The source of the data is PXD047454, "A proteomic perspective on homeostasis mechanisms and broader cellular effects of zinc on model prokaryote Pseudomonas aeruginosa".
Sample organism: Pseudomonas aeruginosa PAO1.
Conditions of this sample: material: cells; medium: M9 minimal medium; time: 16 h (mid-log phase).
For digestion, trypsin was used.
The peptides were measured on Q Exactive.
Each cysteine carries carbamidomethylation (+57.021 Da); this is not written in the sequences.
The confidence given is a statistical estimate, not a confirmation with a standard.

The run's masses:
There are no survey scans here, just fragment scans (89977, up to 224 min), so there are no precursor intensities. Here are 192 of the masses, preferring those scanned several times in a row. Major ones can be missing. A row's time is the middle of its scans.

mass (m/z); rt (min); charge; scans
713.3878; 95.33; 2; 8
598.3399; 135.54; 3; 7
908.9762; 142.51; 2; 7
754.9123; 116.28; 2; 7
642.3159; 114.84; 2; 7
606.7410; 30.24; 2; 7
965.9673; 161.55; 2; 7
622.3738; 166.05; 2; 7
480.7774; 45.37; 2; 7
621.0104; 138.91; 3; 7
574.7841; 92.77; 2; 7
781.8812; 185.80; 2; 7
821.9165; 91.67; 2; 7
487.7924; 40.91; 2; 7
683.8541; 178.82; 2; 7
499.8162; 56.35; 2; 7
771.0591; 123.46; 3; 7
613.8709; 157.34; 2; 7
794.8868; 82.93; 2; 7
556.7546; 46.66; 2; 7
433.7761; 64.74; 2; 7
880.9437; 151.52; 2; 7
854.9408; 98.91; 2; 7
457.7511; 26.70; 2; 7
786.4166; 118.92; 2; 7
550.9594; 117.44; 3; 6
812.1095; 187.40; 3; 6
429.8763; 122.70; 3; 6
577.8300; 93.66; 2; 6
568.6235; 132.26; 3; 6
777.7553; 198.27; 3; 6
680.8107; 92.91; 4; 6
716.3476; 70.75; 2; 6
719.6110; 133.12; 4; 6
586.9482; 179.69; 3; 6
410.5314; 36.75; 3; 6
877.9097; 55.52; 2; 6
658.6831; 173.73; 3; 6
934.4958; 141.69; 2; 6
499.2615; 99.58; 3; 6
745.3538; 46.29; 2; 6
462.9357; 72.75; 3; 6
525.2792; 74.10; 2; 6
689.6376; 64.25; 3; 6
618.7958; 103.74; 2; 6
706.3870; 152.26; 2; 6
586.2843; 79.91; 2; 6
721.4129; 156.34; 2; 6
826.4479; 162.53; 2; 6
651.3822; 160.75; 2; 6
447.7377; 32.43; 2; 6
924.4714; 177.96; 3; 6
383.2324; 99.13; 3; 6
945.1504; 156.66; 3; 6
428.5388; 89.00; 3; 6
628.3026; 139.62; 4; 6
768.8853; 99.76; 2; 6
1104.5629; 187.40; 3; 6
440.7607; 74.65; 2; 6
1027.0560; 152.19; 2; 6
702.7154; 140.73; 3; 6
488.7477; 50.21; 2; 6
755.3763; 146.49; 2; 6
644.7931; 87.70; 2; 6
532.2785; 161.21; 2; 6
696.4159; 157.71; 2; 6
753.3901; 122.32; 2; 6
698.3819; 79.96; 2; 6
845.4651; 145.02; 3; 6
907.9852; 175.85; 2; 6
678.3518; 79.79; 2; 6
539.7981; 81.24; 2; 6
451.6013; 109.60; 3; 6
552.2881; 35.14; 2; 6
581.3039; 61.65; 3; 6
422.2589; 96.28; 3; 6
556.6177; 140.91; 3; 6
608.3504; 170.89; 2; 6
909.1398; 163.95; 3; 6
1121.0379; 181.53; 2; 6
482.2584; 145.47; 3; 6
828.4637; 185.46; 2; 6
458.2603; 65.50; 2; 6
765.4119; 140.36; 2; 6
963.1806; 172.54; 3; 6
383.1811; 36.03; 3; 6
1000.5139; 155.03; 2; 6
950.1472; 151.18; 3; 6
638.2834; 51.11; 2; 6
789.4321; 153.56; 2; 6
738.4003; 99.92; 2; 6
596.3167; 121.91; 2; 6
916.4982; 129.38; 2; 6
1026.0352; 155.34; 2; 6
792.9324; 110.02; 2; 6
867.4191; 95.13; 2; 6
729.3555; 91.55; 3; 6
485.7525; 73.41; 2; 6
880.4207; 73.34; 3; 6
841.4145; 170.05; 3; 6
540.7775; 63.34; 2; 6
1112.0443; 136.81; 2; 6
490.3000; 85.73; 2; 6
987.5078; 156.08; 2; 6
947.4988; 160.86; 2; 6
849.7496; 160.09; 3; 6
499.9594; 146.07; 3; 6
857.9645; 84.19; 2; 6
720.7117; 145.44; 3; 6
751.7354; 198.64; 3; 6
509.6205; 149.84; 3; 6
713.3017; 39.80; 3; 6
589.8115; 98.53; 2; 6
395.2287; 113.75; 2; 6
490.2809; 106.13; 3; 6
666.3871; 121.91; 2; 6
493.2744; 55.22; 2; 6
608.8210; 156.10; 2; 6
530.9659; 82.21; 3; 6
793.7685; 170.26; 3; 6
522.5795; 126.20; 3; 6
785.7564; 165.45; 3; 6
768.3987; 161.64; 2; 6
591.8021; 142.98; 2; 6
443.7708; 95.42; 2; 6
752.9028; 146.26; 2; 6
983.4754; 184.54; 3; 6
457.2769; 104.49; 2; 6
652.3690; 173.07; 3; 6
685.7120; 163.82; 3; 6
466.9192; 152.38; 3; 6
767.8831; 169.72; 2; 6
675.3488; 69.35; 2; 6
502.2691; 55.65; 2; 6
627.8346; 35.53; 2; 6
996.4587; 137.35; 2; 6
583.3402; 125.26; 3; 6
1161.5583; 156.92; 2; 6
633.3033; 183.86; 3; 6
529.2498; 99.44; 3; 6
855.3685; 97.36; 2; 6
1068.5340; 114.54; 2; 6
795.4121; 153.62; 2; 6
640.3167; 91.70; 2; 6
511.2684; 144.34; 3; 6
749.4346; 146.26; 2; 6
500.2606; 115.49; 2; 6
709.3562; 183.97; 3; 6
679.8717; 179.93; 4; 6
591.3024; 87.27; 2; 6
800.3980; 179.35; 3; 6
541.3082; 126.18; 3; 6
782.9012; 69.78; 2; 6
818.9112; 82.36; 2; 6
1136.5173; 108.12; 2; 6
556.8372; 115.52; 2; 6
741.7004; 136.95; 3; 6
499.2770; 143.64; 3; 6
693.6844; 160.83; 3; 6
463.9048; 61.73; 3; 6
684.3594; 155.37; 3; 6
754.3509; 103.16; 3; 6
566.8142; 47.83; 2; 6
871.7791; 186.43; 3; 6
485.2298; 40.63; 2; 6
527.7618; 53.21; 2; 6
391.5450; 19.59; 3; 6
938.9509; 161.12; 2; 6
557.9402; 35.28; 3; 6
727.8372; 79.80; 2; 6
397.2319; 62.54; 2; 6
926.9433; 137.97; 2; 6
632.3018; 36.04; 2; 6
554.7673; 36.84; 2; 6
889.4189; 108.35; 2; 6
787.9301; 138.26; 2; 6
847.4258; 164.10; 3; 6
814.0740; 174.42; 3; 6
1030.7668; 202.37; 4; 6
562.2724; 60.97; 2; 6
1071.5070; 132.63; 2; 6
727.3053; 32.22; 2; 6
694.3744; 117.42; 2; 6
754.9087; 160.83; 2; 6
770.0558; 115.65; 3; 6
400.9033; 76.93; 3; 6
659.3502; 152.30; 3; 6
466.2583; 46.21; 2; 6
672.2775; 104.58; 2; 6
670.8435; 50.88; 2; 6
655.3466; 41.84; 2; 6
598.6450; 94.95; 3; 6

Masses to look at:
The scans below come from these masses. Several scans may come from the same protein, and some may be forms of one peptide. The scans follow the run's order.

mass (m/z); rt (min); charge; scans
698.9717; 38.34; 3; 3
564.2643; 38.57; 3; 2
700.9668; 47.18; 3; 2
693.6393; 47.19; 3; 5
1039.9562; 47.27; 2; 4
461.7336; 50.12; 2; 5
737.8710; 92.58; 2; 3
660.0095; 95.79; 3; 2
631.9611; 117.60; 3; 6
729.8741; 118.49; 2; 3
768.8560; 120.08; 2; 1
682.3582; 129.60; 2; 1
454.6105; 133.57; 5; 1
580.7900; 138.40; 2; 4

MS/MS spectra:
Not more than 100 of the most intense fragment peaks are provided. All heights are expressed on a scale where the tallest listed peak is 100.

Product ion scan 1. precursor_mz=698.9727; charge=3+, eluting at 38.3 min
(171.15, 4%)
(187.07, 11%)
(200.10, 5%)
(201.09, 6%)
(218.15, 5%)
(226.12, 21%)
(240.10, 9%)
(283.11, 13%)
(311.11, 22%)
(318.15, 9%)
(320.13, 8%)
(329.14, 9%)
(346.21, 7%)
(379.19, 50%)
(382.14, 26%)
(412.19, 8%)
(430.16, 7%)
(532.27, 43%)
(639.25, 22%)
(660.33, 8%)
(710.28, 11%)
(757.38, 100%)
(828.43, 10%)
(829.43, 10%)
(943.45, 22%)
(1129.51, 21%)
Assignment: M[Oxidation]YAEQAQQGEDAPQGEQAK - 0.99
From: Chaperone protein DnaK (dnaK, Q9HV43)
Peaks accounted for: 218.15 y2, 346.21 y3, 532.27 y5, 660.33 y6, 757.38 y7, 379.19 y7²⁺, 828.43 y8, 943.45 y9, 1129.51 y11, 311.11 b2, 382.14 b3, 639.25 b5, 710.28 b6, 318.15 b3-CH4SO, 283.11 a2, 187.07 int. GE, 200.10 int. QA, 201.09 int. AE, 226.12 int. PQ, 329.14 int. AEQ, 430.16 int. QGED, 829.43 y8 iso1

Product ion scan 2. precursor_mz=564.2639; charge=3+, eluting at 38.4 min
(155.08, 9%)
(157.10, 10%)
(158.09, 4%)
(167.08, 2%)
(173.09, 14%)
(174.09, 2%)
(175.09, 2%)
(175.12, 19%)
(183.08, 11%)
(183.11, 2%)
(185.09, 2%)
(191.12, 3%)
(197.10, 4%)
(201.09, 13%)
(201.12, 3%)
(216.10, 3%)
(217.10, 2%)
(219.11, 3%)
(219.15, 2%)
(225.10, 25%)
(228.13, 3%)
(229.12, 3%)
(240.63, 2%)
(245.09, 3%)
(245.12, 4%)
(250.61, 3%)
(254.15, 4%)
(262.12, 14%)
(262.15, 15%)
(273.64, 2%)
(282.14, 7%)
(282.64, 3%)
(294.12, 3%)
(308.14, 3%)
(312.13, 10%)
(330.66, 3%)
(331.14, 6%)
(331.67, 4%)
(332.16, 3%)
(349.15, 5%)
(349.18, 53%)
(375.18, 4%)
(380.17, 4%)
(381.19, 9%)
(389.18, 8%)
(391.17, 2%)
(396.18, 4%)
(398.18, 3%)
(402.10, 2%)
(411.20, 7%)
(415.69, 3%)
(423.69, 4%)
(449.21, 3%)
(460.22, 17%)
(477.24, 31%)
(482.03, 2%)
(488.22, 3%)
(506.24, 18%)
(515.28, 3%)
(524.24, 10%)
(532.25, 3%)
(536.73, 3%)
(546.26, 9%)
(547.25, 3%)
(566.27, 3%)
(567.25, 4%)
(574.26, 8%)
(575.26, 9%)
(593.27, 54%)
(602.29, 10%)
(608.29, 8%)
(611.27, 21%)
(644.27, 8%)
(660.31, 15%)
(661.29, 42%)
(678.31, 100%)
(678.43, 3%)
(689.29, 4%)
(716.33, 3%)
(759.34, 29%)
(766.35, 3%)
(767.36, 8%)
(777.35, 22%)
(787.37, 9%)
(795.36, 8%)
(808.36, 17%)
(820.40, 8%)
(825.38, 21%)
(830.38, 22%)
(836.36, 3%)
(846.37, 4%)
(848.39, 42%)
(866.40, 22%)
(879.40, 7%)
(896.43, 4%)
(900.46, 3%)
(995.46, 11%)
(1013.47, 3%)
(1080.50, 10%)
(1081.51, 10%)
Assignment: EAVSHSPSAFNSQSSR - 0.99
From: Nitroreductase domain-containing protein (PA2575, Q9I0R1)
Peaks accounted for: 175.12 y1, 262.15 y2, 349.18 y3, 477.24 y4, 282.64 y5²⁺, 678.31 y6, 825.38 y7, 896.43 y8, 1080.50 y10, 201.09 b2, 524.24 b5, 611.27 b6, 795.36 b8, 398.18 b8²⁺, 866.40 b9, 1013.47 b10, 158.09 y1-NH3, 245.12 y2-NH3, 332.16 y3-NH3, 460.22 y4-NH3, 546.26 y5-H2O, 547.25 y5-NH3, 273.64 y5-H2O²⁺, 660.31 y6-H2O, 661.29 y6-NH3, 330.66 y6-H2O²⁺, 331.14 y6-NH3²⁺, 808.36 y7-NH3, 879.40 y8-NH3, 532.25 y10-NH3²⁺, 575.26 y11-H2O²⁺, 183.08 b2-H2O, 282.14 b3-H2O, 506.24 b5-H2O, 593.27 b6-H2O, 777.35 b8-H2O, 389.18 b8-H2O²⁺, 848.39 b9-H2O, 995.46 b10-H2O, 173.09 a2, 157.10 int. SP-CO, 167.08 int. SP-H2O, 185.09 int. SP, 191.12 int. AF-CO, 197.10 int. SH-CO, 216.10 int. SQ, 219.11 int. AF, 225.10 int. SH, 262.12 int. FN, 294.12 int. SHS-H2O, 312.13 int. SHS, 349.15 int. FNS, 411.20 int. VSHS, 1081.51 y10 iso1

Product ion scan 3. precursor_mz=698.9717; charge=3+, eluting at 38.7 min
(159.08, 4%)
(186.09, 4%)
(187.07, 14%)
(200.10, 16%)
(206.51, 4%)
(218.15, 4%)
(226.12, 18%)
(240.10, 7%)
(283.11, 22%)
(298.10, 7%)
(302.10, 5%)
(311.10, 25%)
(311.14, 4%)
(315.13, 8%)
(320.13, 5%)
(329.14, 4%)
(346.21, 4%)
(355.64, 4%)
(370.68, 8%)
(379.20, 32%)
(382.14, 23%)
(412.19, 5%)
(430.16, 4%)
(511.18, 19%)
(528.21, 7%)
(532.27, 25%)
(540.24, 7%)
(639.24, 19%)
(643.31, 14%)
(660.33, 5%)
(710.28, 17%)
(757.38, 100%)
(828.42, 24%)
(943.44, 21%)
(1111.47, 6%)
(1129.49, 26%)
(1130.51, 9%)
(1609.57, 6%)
Same precursor as scan 1 and at about the same time. Recurring here: that scan's y3, y5, y6, y7, y7²⁺, y8, y9 and y11.
Assignment: M[Oxidation]YAEQAQQGEDAPQGEQAK - 0.99
From: Chaperone protein DnaK (dnaK, Q9HV43)
Peaks accounted for: 218.15 y2, 346.21 y3, 532.27 y5, 660.33 y6, 757.38 y7, 379.20 y7²⁺, 828.42 y8, 943.44 y9, 1129.49 y11, 311.10 b2, 382.14 b3, 511.18 b4, 639.24 b5, 710.28 b6, 643.31 y6-NH3, 370.68 y7-NH3²⁺, 283.11 a2, 159.08 int. GE-CO, 186.09 int. QG, 187.07 int. GE, 200.10 int. QA, 226.12 int. PQ, 302.10 int. GED, 311.14 int. AEQ-H2O, 315.13 int. QGE, 329.14 int. AEQ, 430.16 int. QGED, 540.24 int. PQGEQ

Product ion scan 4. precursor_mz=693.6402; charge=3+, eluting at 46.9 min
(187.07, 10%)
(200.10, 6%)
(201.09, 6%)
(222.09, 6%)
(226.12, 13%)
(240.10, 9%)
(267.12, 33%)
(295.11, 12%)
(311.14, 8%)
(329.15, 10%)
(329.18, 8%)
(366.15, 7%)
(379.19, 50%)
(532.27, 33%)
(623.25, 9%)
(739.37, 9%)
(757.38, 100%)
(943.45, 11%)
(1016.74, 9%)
Compared with scan 3, the neutral mass is about 15.99 Da lighter. Recurring here: scan 3's y5, y7, y7²⁺ and y9. Moved by the same mass: scan 3's b2 to 295.11, b3 to 366.15, b5 to 623.25.
Assignment: MYAEQAQQGEDAPQGEQAK - 0.90
From: Chaperone protein DnaK (dnaK, Q9HV43)
Peaks accounted for: 532.27 y5, 757.38 y7, 379.19 y7²⁺, 943.45 y9, 295.11 b2, 366.15 b3, 623.25 b5, 329.18 y3-NH3, 739.37 y7-H2O, 267.12 a2, 187.07 int. GE, 200.10 int. QA, 201.09 int. AE, 226.12 int. PQ, 311.14 int. AEQ-H2O, 329.15 int. AEQ

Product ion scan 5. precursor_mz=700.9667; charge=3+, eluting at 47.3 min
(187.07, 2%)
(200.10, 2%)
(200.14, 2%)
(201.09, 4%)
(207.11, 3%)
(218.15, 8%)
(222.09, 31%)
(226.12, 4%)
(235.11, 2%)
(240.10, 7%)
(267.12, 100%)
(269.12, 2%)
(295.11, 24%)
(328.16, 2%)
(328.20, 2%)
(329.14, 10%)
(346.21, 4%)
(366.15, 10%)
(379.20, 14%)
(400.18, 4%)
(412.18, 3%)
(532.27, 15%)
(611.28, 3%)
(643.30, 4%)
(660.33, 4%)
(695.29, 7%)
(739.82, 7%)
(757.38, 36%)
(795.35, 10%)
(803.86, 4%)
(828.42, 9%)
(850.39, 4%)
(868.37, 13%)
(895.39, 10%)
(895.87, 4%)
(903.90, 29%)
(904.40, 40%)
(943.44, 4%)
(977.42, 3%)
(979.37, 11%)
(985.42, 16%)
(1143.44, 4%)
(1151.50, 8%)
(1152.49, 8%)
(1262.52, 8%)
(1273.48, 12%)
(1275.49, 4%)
Relative to scan 4, the neutral mass is about 21.98 Da heavier. The peaks in common include scan 4's b2, b3, y5, y7, y7²⁺ and y9.
Assignment: MYAEQAQQGEDAPQGEQAK plus a sodium ion in place of a proton (+21.982 Da), site not determined - 0.90
From: Chaperone protein DnaK (dnaK, Q9HV43)
Peaks accounted for: 218.15 y2, 346.21 y3, 532.27 y5, 660.33 y6, 757.38 y7, 379.20 y7²⁺, 828.42 y8, 943.44 y9, 1151.50 y11, 739.82 y14²⁺, 803.86 y15²⁺, 868.37 y16²⁺, 903.90 y17²⁺, 985.42 y18²⁺, 295.11 b2, 366.15 b3, 1273.48 b11, 200.14 y2-H2O, 328.20 y3-H2O, 643.30 y6-NH3, 1262.52 y12-NH3, 795.35 y15-NH3²⁺, 895.39 y17-NH3²⁺, 267.12 a2, 695.29 precursor-NH3³⁺, 187.07 int. DA, 200.10 int. QA, 201.09 int. AE, 207.11 int. YA-CO, 226.12 int. PQ, 235.11 int. YA, 328.16 int. QAQ, 329.14 int. AEQ, 400.18 int. AEQA, 412.18 int. DAPQ, 611.28 int. PQGEQA, 904.40 y17²⁺ iso1, 1152.49 y11 iso1

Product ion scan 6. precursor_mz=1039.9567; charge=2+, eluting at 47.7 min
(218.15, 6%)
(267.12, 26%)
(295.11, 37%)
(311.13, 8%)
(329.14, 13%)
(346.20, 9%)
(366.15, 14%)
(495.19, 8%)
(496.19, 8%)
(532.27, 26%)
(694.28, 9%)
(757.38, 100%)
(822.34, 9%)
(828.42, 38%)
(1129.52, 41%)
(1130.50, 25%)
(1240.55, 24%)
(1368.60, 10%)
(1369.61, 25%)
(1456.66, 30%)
Same neutral mass as scan 4, at another charge. Recurring here: scan 4's b2, b3, y5 and y7.
Assignment: MYAEQAQQGEDAPQGEQAK - 0.99
From: Chaperone protein DnaK (dnaK, Q9HV43)
Peaks accounted for: 218.15 y2, 346.20 y3, 532.27 y5, 757.38 y7, 828.42 y8, 1129.52 y11, 1456.66 y14, 295.11 b2, 366.15 b3, 495.19 b4, 694.28 b6, 822.34 b7, 1240.55 y12-NH3, 1368.60 y13-NH3, 267.12 a2, 311.13 int. AEQ-H2O, 329.14 int. AEQ

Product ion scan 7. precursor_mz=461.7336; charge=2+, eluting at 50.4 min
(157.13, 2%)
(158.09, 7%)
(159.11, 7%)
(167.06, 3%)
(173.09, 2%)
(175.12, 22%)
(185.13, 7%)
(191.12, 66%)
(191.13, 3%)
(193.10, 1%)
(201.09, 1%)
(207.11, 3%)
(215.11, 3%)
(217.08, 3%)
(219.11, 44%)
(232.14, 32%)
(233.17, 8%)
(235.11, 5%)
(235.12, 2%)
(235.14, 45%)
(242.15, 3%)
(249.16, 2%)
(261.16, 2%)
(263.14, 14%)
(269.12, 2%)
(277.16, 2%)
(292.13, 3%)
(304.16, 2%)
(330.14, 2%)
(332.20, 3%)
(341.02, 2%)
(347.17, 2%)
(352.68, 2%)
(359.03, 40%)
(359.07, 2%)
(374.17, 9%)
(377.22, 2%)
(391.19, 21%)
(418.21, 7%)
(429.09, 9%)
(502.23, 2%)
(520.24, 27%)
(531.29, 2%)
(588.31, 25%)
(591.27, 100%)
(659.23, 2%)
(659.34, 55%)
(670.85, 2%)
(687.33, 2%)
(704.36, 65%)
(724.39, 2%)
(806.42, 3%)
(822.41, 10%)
Assignment: AFIAESER - 0.99
From: Nitroreductase domain-containing protein (PA2575, Q9I0R1)
Peaks accounted for: 175.12 y1, 304.16 y2, 391.19 y3, 520.24 y4, 591.27 y5, 704.36 y6, 219.11 b2, 332.20 b3, 158.09 y1-NH3, 374.17 y3-NH3, 502.23 y4-H2O, 687.33 y6-NH3, 191.12 a2, 157.13 int. IA-CO, 173.09 int. AE-CO, 185.13 int. IA, 201.09 int. AE, 217.08 int. ES, 233.17 int. FI-CO, 261.16 int. FI
Likely interfering peptide: VYAGLADGR (2+), giving 232.14 y2, 263.14 b2, 418.21 y4, 531.29 y5, 588.31 y6, 659.34 y7, 822.41 y8

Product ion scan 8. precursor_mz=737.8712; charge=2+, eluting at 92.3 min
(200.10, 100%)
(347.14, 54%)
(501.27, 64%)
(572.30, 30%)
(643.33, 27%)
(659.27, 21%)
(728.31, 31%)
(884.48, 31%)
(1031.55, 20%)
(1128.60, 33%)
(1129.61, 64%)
Assignment: AQM[Oxidation]PFGAIAAPAGEK - 0.99
From: Nitroreductase domain-containing protein (PA2575, Q9I0R1)
Peaks accounted for: 501.27 y5, 572.30 y6, 643.33 y7, 884.48 y10, 1031.55 y11, 1128.60 y12, 200.10 b2, 347.14 b3

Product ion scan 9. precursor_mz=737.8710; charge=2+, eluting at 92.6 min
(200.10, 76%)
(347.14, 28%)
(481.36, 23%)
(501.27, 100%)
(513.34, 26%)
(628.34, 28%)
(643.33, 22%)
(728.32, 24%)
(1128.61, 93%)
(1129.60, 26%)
Same precursor as scan 8 and at about the same time. Recurring here: scan 8's b2, b3, y5 and y12.
Assignment: AQM[Oxidation]PFGAIAAPAGEK - 0.90
From: Nitroreductase domain-containing protein (PA2575, Q9I0R1)
Peaks accounted for: 501.27 y5, 1128.61 y12, 200.10 b2, 347.14 b3

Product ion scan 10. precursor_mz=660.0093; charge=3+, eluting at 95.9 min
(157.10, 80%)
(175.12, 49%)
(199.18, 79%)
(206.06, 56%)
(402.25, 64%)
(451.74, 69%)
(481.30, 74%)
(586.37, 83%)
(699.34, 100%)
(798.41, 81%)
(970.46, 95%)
Assignment: VGASLQHYNPLVDAQTHK - 0.60
From: Nitroreductase domain-containing protein (PA2575, Q9I0R1), if the peptide is right
Peaks accounted for: 699.34 y6, 798.41 y7, 157.10 b2, 970.46 b9

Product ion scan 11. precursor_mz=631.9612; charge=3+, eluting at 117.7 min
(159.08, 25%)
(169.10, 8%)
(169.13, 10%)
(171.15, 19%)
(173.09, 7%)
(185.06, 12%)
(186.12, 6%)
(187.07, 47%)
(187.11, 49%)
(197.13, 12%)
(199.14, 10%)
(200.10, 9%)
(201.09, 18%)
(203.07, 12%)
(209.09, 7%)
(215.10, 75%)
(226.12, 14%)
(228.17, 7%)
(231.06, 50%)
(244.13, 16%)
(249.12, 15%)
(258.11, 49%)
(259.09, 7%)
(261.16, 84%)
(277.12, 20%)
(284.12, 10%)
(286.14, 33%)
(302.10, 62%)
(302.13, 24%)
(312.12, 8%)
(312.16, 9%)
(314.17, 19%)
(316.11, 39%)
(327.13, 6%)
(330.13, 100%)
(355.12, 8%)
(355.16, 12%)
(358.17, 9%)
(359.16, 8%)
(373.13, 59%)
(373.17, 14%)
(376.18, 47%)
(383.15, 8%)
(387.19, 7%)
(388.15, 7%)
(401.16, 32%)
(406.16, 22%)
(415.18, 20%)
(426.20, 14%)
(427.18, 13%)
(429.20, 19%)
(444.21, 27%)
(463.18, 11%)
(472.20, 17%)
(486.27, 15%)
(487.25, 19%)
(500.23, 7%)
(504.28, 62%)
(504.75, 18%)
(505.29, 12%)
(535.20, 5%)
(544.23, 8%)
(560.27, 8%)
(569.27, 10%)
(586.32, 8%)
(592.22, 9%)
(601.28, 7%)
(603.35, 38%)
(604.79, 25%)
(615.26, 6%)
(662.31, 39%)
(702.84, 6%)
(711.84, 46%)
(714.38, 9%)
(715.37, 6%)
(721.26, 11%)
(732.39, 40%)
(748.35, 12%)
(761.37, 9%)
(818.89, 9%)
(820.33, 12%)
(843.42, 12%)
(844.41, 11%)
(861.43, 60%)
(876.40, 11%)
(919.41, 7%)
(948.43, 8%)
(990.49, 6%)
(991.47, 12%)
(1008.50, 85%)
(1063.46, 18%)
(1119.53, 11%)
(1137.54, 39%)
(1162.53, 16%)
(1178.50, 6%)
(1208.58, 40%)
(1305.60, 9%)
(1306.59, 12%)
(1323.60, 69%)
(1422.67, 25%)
Assignment: AADDVVDAEFEEVKDNK - 0.99
From: Chaperone protein DnaK (dnaK, Q9HV43)
Peaks accounted for: 261.16 y2, 376.18 y3, 504.28 y4, 603.35 y5, 732.39 y6, 861.43 y7, 1008.50 y8, 504.75 y8²⁺, 1137.54 y9, 569.27 y9²⁺, 1208.58 y10, 604.79 y10²⁺, 1323.60 y11, 662.31 y11²⁺, 1422.67 y12, 711.84 y12²⁺, 761.37 y13²⁺, 818.89 y14²⁺, 876.40 y15²⁺, 258.11 b3, 373.13 b4, 244.13 y2-NH3, 359.16 y3-NH3, 486.27 y4-H2O, 487.25 y4-NH3, 586.32 y5-NH3, 714.38 y6-H2O, 843.42 y7-H2O, 844.41 y7-NH3, 990.49 y8-H2O, 991.47 y8-NH3, 1119.53 y9-H2O, 560.27 y9-H2O²⁺, 1305.60 y11-H2O, 1306.59 y11-NH3, 702.84 y12-H2O²⁺, 355.12 b4-H2O, 159.08 int. AD-CO, 171.15 int. VV-CO, 173.09 int. AE-CO, 187.07 int. AD, 187.11 int. DV-CO, 199.14 int. VV, 201.09 int. AE, 203.07 int. DD-CO, 215.10 int. DV, 228.17 int. VK, 231.06 int. DD, 249.12 int. EF-CO, 259.09 int. EE, 277.12 int. EF, 286.14 int. VDA, 302.10 int. ADD, 314.17 int. DVV, 316.11 int. DAE, 330.13 int. DDV, 388.15 int. EFE-H2O, 401.16 int. ADDV, 406.16 int. EFE, 415.18 int. VDAE, 429.20 int. DDVV, 463.18 int. DAEF, 535.20 int. EFEE

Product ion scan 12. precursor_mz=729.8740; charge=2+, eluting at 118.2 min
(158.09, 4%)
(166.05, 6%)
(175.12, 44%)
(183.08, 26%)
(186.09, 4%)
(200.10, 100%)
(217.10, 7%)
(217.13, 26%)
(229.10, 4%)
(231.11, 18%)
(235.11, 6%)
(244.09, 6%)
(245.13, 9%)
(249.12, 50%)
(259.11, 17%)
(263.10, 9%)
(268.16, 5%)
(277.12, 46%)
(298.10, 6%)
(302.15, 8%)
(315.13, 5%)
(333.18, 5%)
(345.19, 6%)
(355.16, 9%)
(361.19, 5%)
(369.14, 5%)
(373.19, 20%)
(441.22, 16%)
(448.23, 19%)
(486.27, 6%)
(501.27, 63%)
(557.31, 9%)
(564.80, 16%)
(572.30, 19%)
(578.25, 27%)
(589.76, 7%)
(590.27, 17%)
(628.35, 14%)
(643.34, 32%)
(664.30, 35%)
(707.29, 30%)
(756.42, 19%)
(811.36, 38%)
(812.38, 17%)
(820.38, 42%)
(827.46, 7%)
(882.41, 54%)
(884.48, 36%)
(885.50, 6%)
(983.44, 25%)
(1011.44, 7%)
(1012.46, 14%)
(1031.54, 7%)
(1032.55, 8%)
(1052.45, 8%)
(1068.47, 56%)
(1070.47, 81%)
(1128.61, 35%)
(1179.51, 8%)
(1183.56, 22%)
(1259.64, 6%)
Relative to scan 9, this peptide measures about 15.99 Da lighter. The peaks in common include scan 9's b2, y5 and y12.
Assignment: AQMPFGAIAAPAGEK - 0.99
From: Nitroreductase domain-containing protein (PA2575, Q9I0R1)
Peaks accounted for: 333.18 y3, 501.27 y5, 572.30 y6, 643.34 y7, 756.42 y8, 827.46 y9, 884.48 y10, 1031.54 y11, 1128.61 y12, 564.80 y12²⁺, 1259.64 y13, 200.10 b2, 183.08 b2-NH3, 302.15 int. PFG, 355.16 int. PAGE, 373.19 int. PFGA, 486.27 int. PFGAI, 557.31 int. PFGAIA, 1032.55 y11 iso1
Likely interfering peptide: EFISYIESNSDR (2+), giving 175.12 y1, 277.12 b2, 578.25 y5, 707.29 y6, 820.38 y7, 983.44 y8, 1070.47 y9, 1183.56 y10

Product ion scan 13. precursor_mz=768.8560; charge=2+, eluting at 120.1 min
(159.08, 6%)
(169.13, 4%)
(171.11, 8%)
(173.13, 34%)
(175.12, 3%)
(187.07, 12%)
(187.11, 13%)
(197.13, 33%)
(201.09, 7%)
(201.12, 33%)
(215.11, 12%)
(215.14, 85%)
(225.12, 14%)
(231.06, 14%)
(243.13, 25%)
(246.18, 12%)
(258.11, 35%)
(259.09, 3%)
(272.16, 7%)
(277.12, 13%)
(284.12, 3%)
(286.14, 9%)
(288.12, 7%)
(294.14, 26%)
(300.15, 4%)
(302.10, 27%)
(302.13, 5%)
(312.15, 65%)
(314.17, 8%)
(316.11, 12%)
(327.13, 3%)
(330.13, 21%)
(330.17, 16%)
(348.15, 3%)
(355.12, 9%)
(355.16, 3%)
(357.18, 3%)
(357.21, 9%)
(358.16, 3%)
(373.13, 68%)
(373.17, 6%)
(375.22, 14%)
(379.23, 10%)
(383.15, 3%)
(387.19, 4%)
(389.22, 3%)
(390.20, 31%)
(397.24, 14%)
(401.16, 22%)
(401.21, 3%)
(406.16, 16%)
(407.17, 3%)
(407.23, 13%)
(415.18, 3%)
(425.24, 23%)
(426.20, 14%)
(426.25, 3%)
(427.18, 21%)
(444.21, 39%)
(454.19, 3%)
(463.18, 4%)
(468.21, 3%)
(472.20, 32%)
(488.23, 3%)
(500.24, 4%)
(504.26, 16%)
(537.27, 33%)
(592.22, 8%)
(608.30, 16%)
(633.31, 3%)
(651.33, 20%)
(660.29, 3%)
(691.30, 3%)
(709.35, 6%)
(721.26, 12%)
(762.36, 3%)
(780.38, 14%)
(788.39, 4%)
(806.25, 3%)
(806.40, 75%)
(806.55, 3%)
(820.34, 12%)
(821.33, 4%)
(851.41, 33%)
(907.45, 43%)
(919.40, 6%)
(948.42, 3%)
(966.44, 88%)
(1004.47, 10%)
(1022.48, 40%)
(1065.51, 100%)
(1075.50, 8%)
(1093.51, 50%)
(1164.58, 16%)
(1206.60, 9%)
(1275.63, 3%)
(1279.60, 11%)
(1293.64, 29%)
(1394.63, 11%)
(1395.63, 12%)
Relative to scan 11, the neutral mass is about 357.16 Da lighter. Recurring here: that scan's b3 and b4. Moved by the same mass: scan 11's y5 to 246.18 (y2 here), y6 to 375.22 (y3 here), y7 to 504.26 (y4 here), y8 to 651.33 (y5 here), y9 to 780.38 (y6 here).
Assignment: AADDVVDAEFEEVK - 0.99
From: Chaperone protein DnaK (dnaK, Q9HV43)
Peaks accounted for: 246.18 y2, 375.22 y3, 504.26 y4, 651.33 y5, 780.38 y6, 851.41 y7, 966.44 y8, 1065.51 y9, 1164.58 y10, 1279.60 y11, 1394.63 y12, 258.11 b3, 373.13 b4, 472.20 b5, 357.21 y3-H2O, 762.36 y6-H2O, 355.12 b4-H2O, 454.19 b5-H2O, 444.21 a5, 286.14 int. VDA, 302.10 int. ADD, 314.17 int. DVV, 316.11 int. DAE, 330.13 int. DDV, 348.15 int. AEF, 358.16 int. EEV, 406.16 int. EFE, 415.18 int. VDAE, 463.18 int. DAEF, 1395.63 y12 iso1
Likely interfering peptide: EISLADTPTAFGGEK (2+), giving 243.13 b2, 330.17 b3, 390.20 y4, 537.27 y5, 608.30 y6, 709.35 y7, 806.40 y8, 907.45 y9, 1022.48 y10, 1093.51 y11, 1206.60 y12, 1293.64 y13

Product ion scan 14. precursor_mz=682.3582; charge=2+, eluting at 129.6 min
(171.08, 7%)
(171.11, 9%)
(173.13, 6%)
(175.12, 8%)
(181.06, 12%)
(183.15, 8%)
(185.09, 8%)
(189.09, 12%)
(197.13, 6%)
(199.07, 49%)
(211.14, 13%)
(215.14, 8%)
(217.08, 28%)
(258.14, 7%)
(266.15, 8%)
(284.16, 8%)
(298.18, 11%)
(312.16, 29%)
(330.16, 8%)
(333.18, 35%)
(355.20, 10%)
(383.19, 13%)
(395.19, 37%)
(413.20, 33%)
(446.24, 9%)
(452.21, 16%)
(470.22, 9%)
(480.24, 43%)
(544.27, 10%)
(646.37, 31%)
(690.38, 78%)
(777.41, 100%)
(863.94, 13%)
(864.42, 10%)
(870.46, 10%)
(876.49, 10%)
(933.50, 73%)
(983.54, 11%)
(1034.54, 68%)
Assignment: ESLTGVSPLFADK - 0.99
From: Stringent starvation protein A (sspA, Q9HVY7)
Peaks accounted for: 333.18 y3, 480.24 y4, 690.38 y6, 777.41 y7, 876.49 y8, 933.50 y9, 1034.54 y10, 217.08 b2, 330.16 b3, 199.07 b2-H2O, 312.16 b3-H2O, 413.20 b4-H2O, 470.22 b5-H2O, 189.09 a2, 183.15 int. PL-CO, 185.09 int. SP, 197.13 int. LT-H2O, 211.14 int. PL, 215.14 int. LT, 258.14 int. TGV, 266.15 int. VSP-H2O, 284.16 int. VSP, 298.18 int. SPL, 544.27 int. PLFAD

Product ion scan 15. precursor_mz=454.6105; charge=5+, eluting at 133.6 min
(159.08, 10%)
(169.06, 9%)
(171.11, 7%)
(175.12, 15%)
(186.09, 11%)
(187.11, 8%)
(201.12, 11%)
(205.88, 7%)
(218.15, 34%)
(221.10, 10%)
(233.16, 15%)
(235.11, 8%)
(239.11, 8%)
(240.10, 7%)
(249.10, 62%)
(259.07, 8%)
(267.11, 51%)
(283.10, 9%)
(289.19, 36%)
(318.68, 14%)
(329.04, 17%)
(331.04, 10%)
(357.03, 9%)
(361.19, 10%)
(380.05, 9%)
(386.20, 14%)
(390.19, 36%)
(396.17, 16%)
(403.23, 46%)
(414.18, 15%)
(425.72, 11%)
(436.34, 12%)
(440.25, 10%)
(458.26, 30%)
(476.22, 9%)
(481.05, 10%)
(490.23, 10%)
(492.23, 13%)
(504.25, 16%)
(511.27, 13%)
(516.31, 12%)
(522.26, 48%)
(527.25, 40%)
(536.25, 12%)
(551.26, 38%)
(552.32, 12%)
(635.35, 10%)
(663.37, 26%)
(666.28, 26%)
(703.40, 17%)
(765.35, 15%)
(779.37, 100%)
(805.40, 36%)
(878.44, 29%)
Assignment: unidentified

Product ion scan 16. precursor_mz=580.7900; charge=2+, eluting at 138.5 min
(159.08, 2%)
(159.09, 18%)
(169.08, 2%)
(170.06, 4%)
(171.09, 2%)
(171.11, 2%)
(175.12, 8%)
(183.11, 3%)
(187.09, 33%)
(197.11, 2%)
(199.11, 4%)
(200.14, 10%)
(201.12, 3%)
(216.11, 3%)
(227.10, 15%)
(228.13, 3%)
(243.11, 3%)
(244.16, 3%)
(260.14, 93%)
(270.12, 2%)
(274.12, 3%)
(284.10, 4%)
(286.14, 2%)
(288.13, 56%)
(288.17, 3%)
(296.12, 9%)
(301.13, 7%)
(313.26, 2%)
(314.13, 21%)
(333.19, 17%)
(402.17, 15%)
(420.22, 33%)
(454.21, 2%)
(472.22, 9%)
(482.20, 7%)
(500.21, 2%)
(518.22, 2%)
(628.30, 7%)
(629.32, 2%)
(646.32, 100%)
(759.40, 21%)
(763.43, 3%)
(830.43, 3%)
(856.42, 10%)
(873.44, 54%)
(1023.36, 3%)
Assignment: TWNLPESWK - 0.99
From: Nitroreductase domain-containing protein (PA2575, Q9I0R1)
Peaks accounted for: 333.19 y2, 420.22 y3, 646.32 y5, 759.40 y6, 873.44 y7, 288.13 b2, 402.17 b3, 628.30 y5-H2O, 856.42 y7-NH3, 270.12 b2-H2O, 260.14 a2, 199.11 int. PE-CO, 200.14 int. NL-CO, 227.10 int. PE, 228.13 int. NL, 274.12 int. SW, 296.12 int. PES-H2O, 301.13 int. WN, 314.13 int. PES, 500.21 int. PESW, 159.09 immonium W

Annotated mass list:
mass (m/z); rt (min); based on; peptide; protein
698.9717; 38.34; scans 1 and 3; M[Oxidation]YAEQAQQGEDAPQGEQAK; dnaK
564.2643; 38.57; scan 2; EAVSHSPSAFNSQSSR; Nitroreductase domain-containing protein (Q9I0R1)
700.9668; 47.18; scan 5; MYAEQAQQGEDAPQGEQAK with a sodium ion in place of a proton (+21.982 Da) (unlocalised); dnaK
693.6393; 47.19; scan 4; MYAEQAQQGEDAPQGEQAK; dnaK
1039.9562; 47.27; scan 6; MYAEQAQQGEDAPQGEQAK; dnaK
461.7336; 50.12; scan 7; AFIAESER; Nitroreductase domain-containing protein (Q9I0R1)
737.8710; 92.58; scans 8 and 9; AQM[Oxidation]PFGAIAAPAGEK; Nitroreductase domain-containing protein (Q9I0R1)
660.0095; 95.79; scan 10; VGASLQHYNPLVDAQTHK (uncertain); Nitroreductase domain-containing protein (Q9I0R1), if the peptide is right
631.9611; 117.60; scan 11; AADDVVDAEFEEVKDNK; dnaK
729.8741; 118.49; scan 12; AQMPFGAIAAPAGEK; Nitroreductase domain-containing protein (Q9I0R1)
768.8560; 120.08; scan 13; AADDVVDAEFEEVK; dnaK
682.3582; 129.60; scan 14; ESLTGVSPLFADK; sspA
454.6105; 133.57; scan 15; no label; -
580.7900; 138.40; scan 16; TWNLPESWK; Nitroreductase domain-containing protein (Q9I0R1)

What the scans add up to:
- Scans 1, 3, 4, 5, 6, 11 and 13: 3 peptides of Chaperone protein DnaK (dnaK, Q9HV43). These scans cover residues 602-637 of its 637 residues.
- Scans 2, 7, 8, 9, 12 and 16: 4 peptides of Nitroreductase domain-containing protein (PA2575, Q9I0R1). These scans cover residues 35-50, 161-169 and 172-194 of its 200 residues. Scan 10 may belong here too.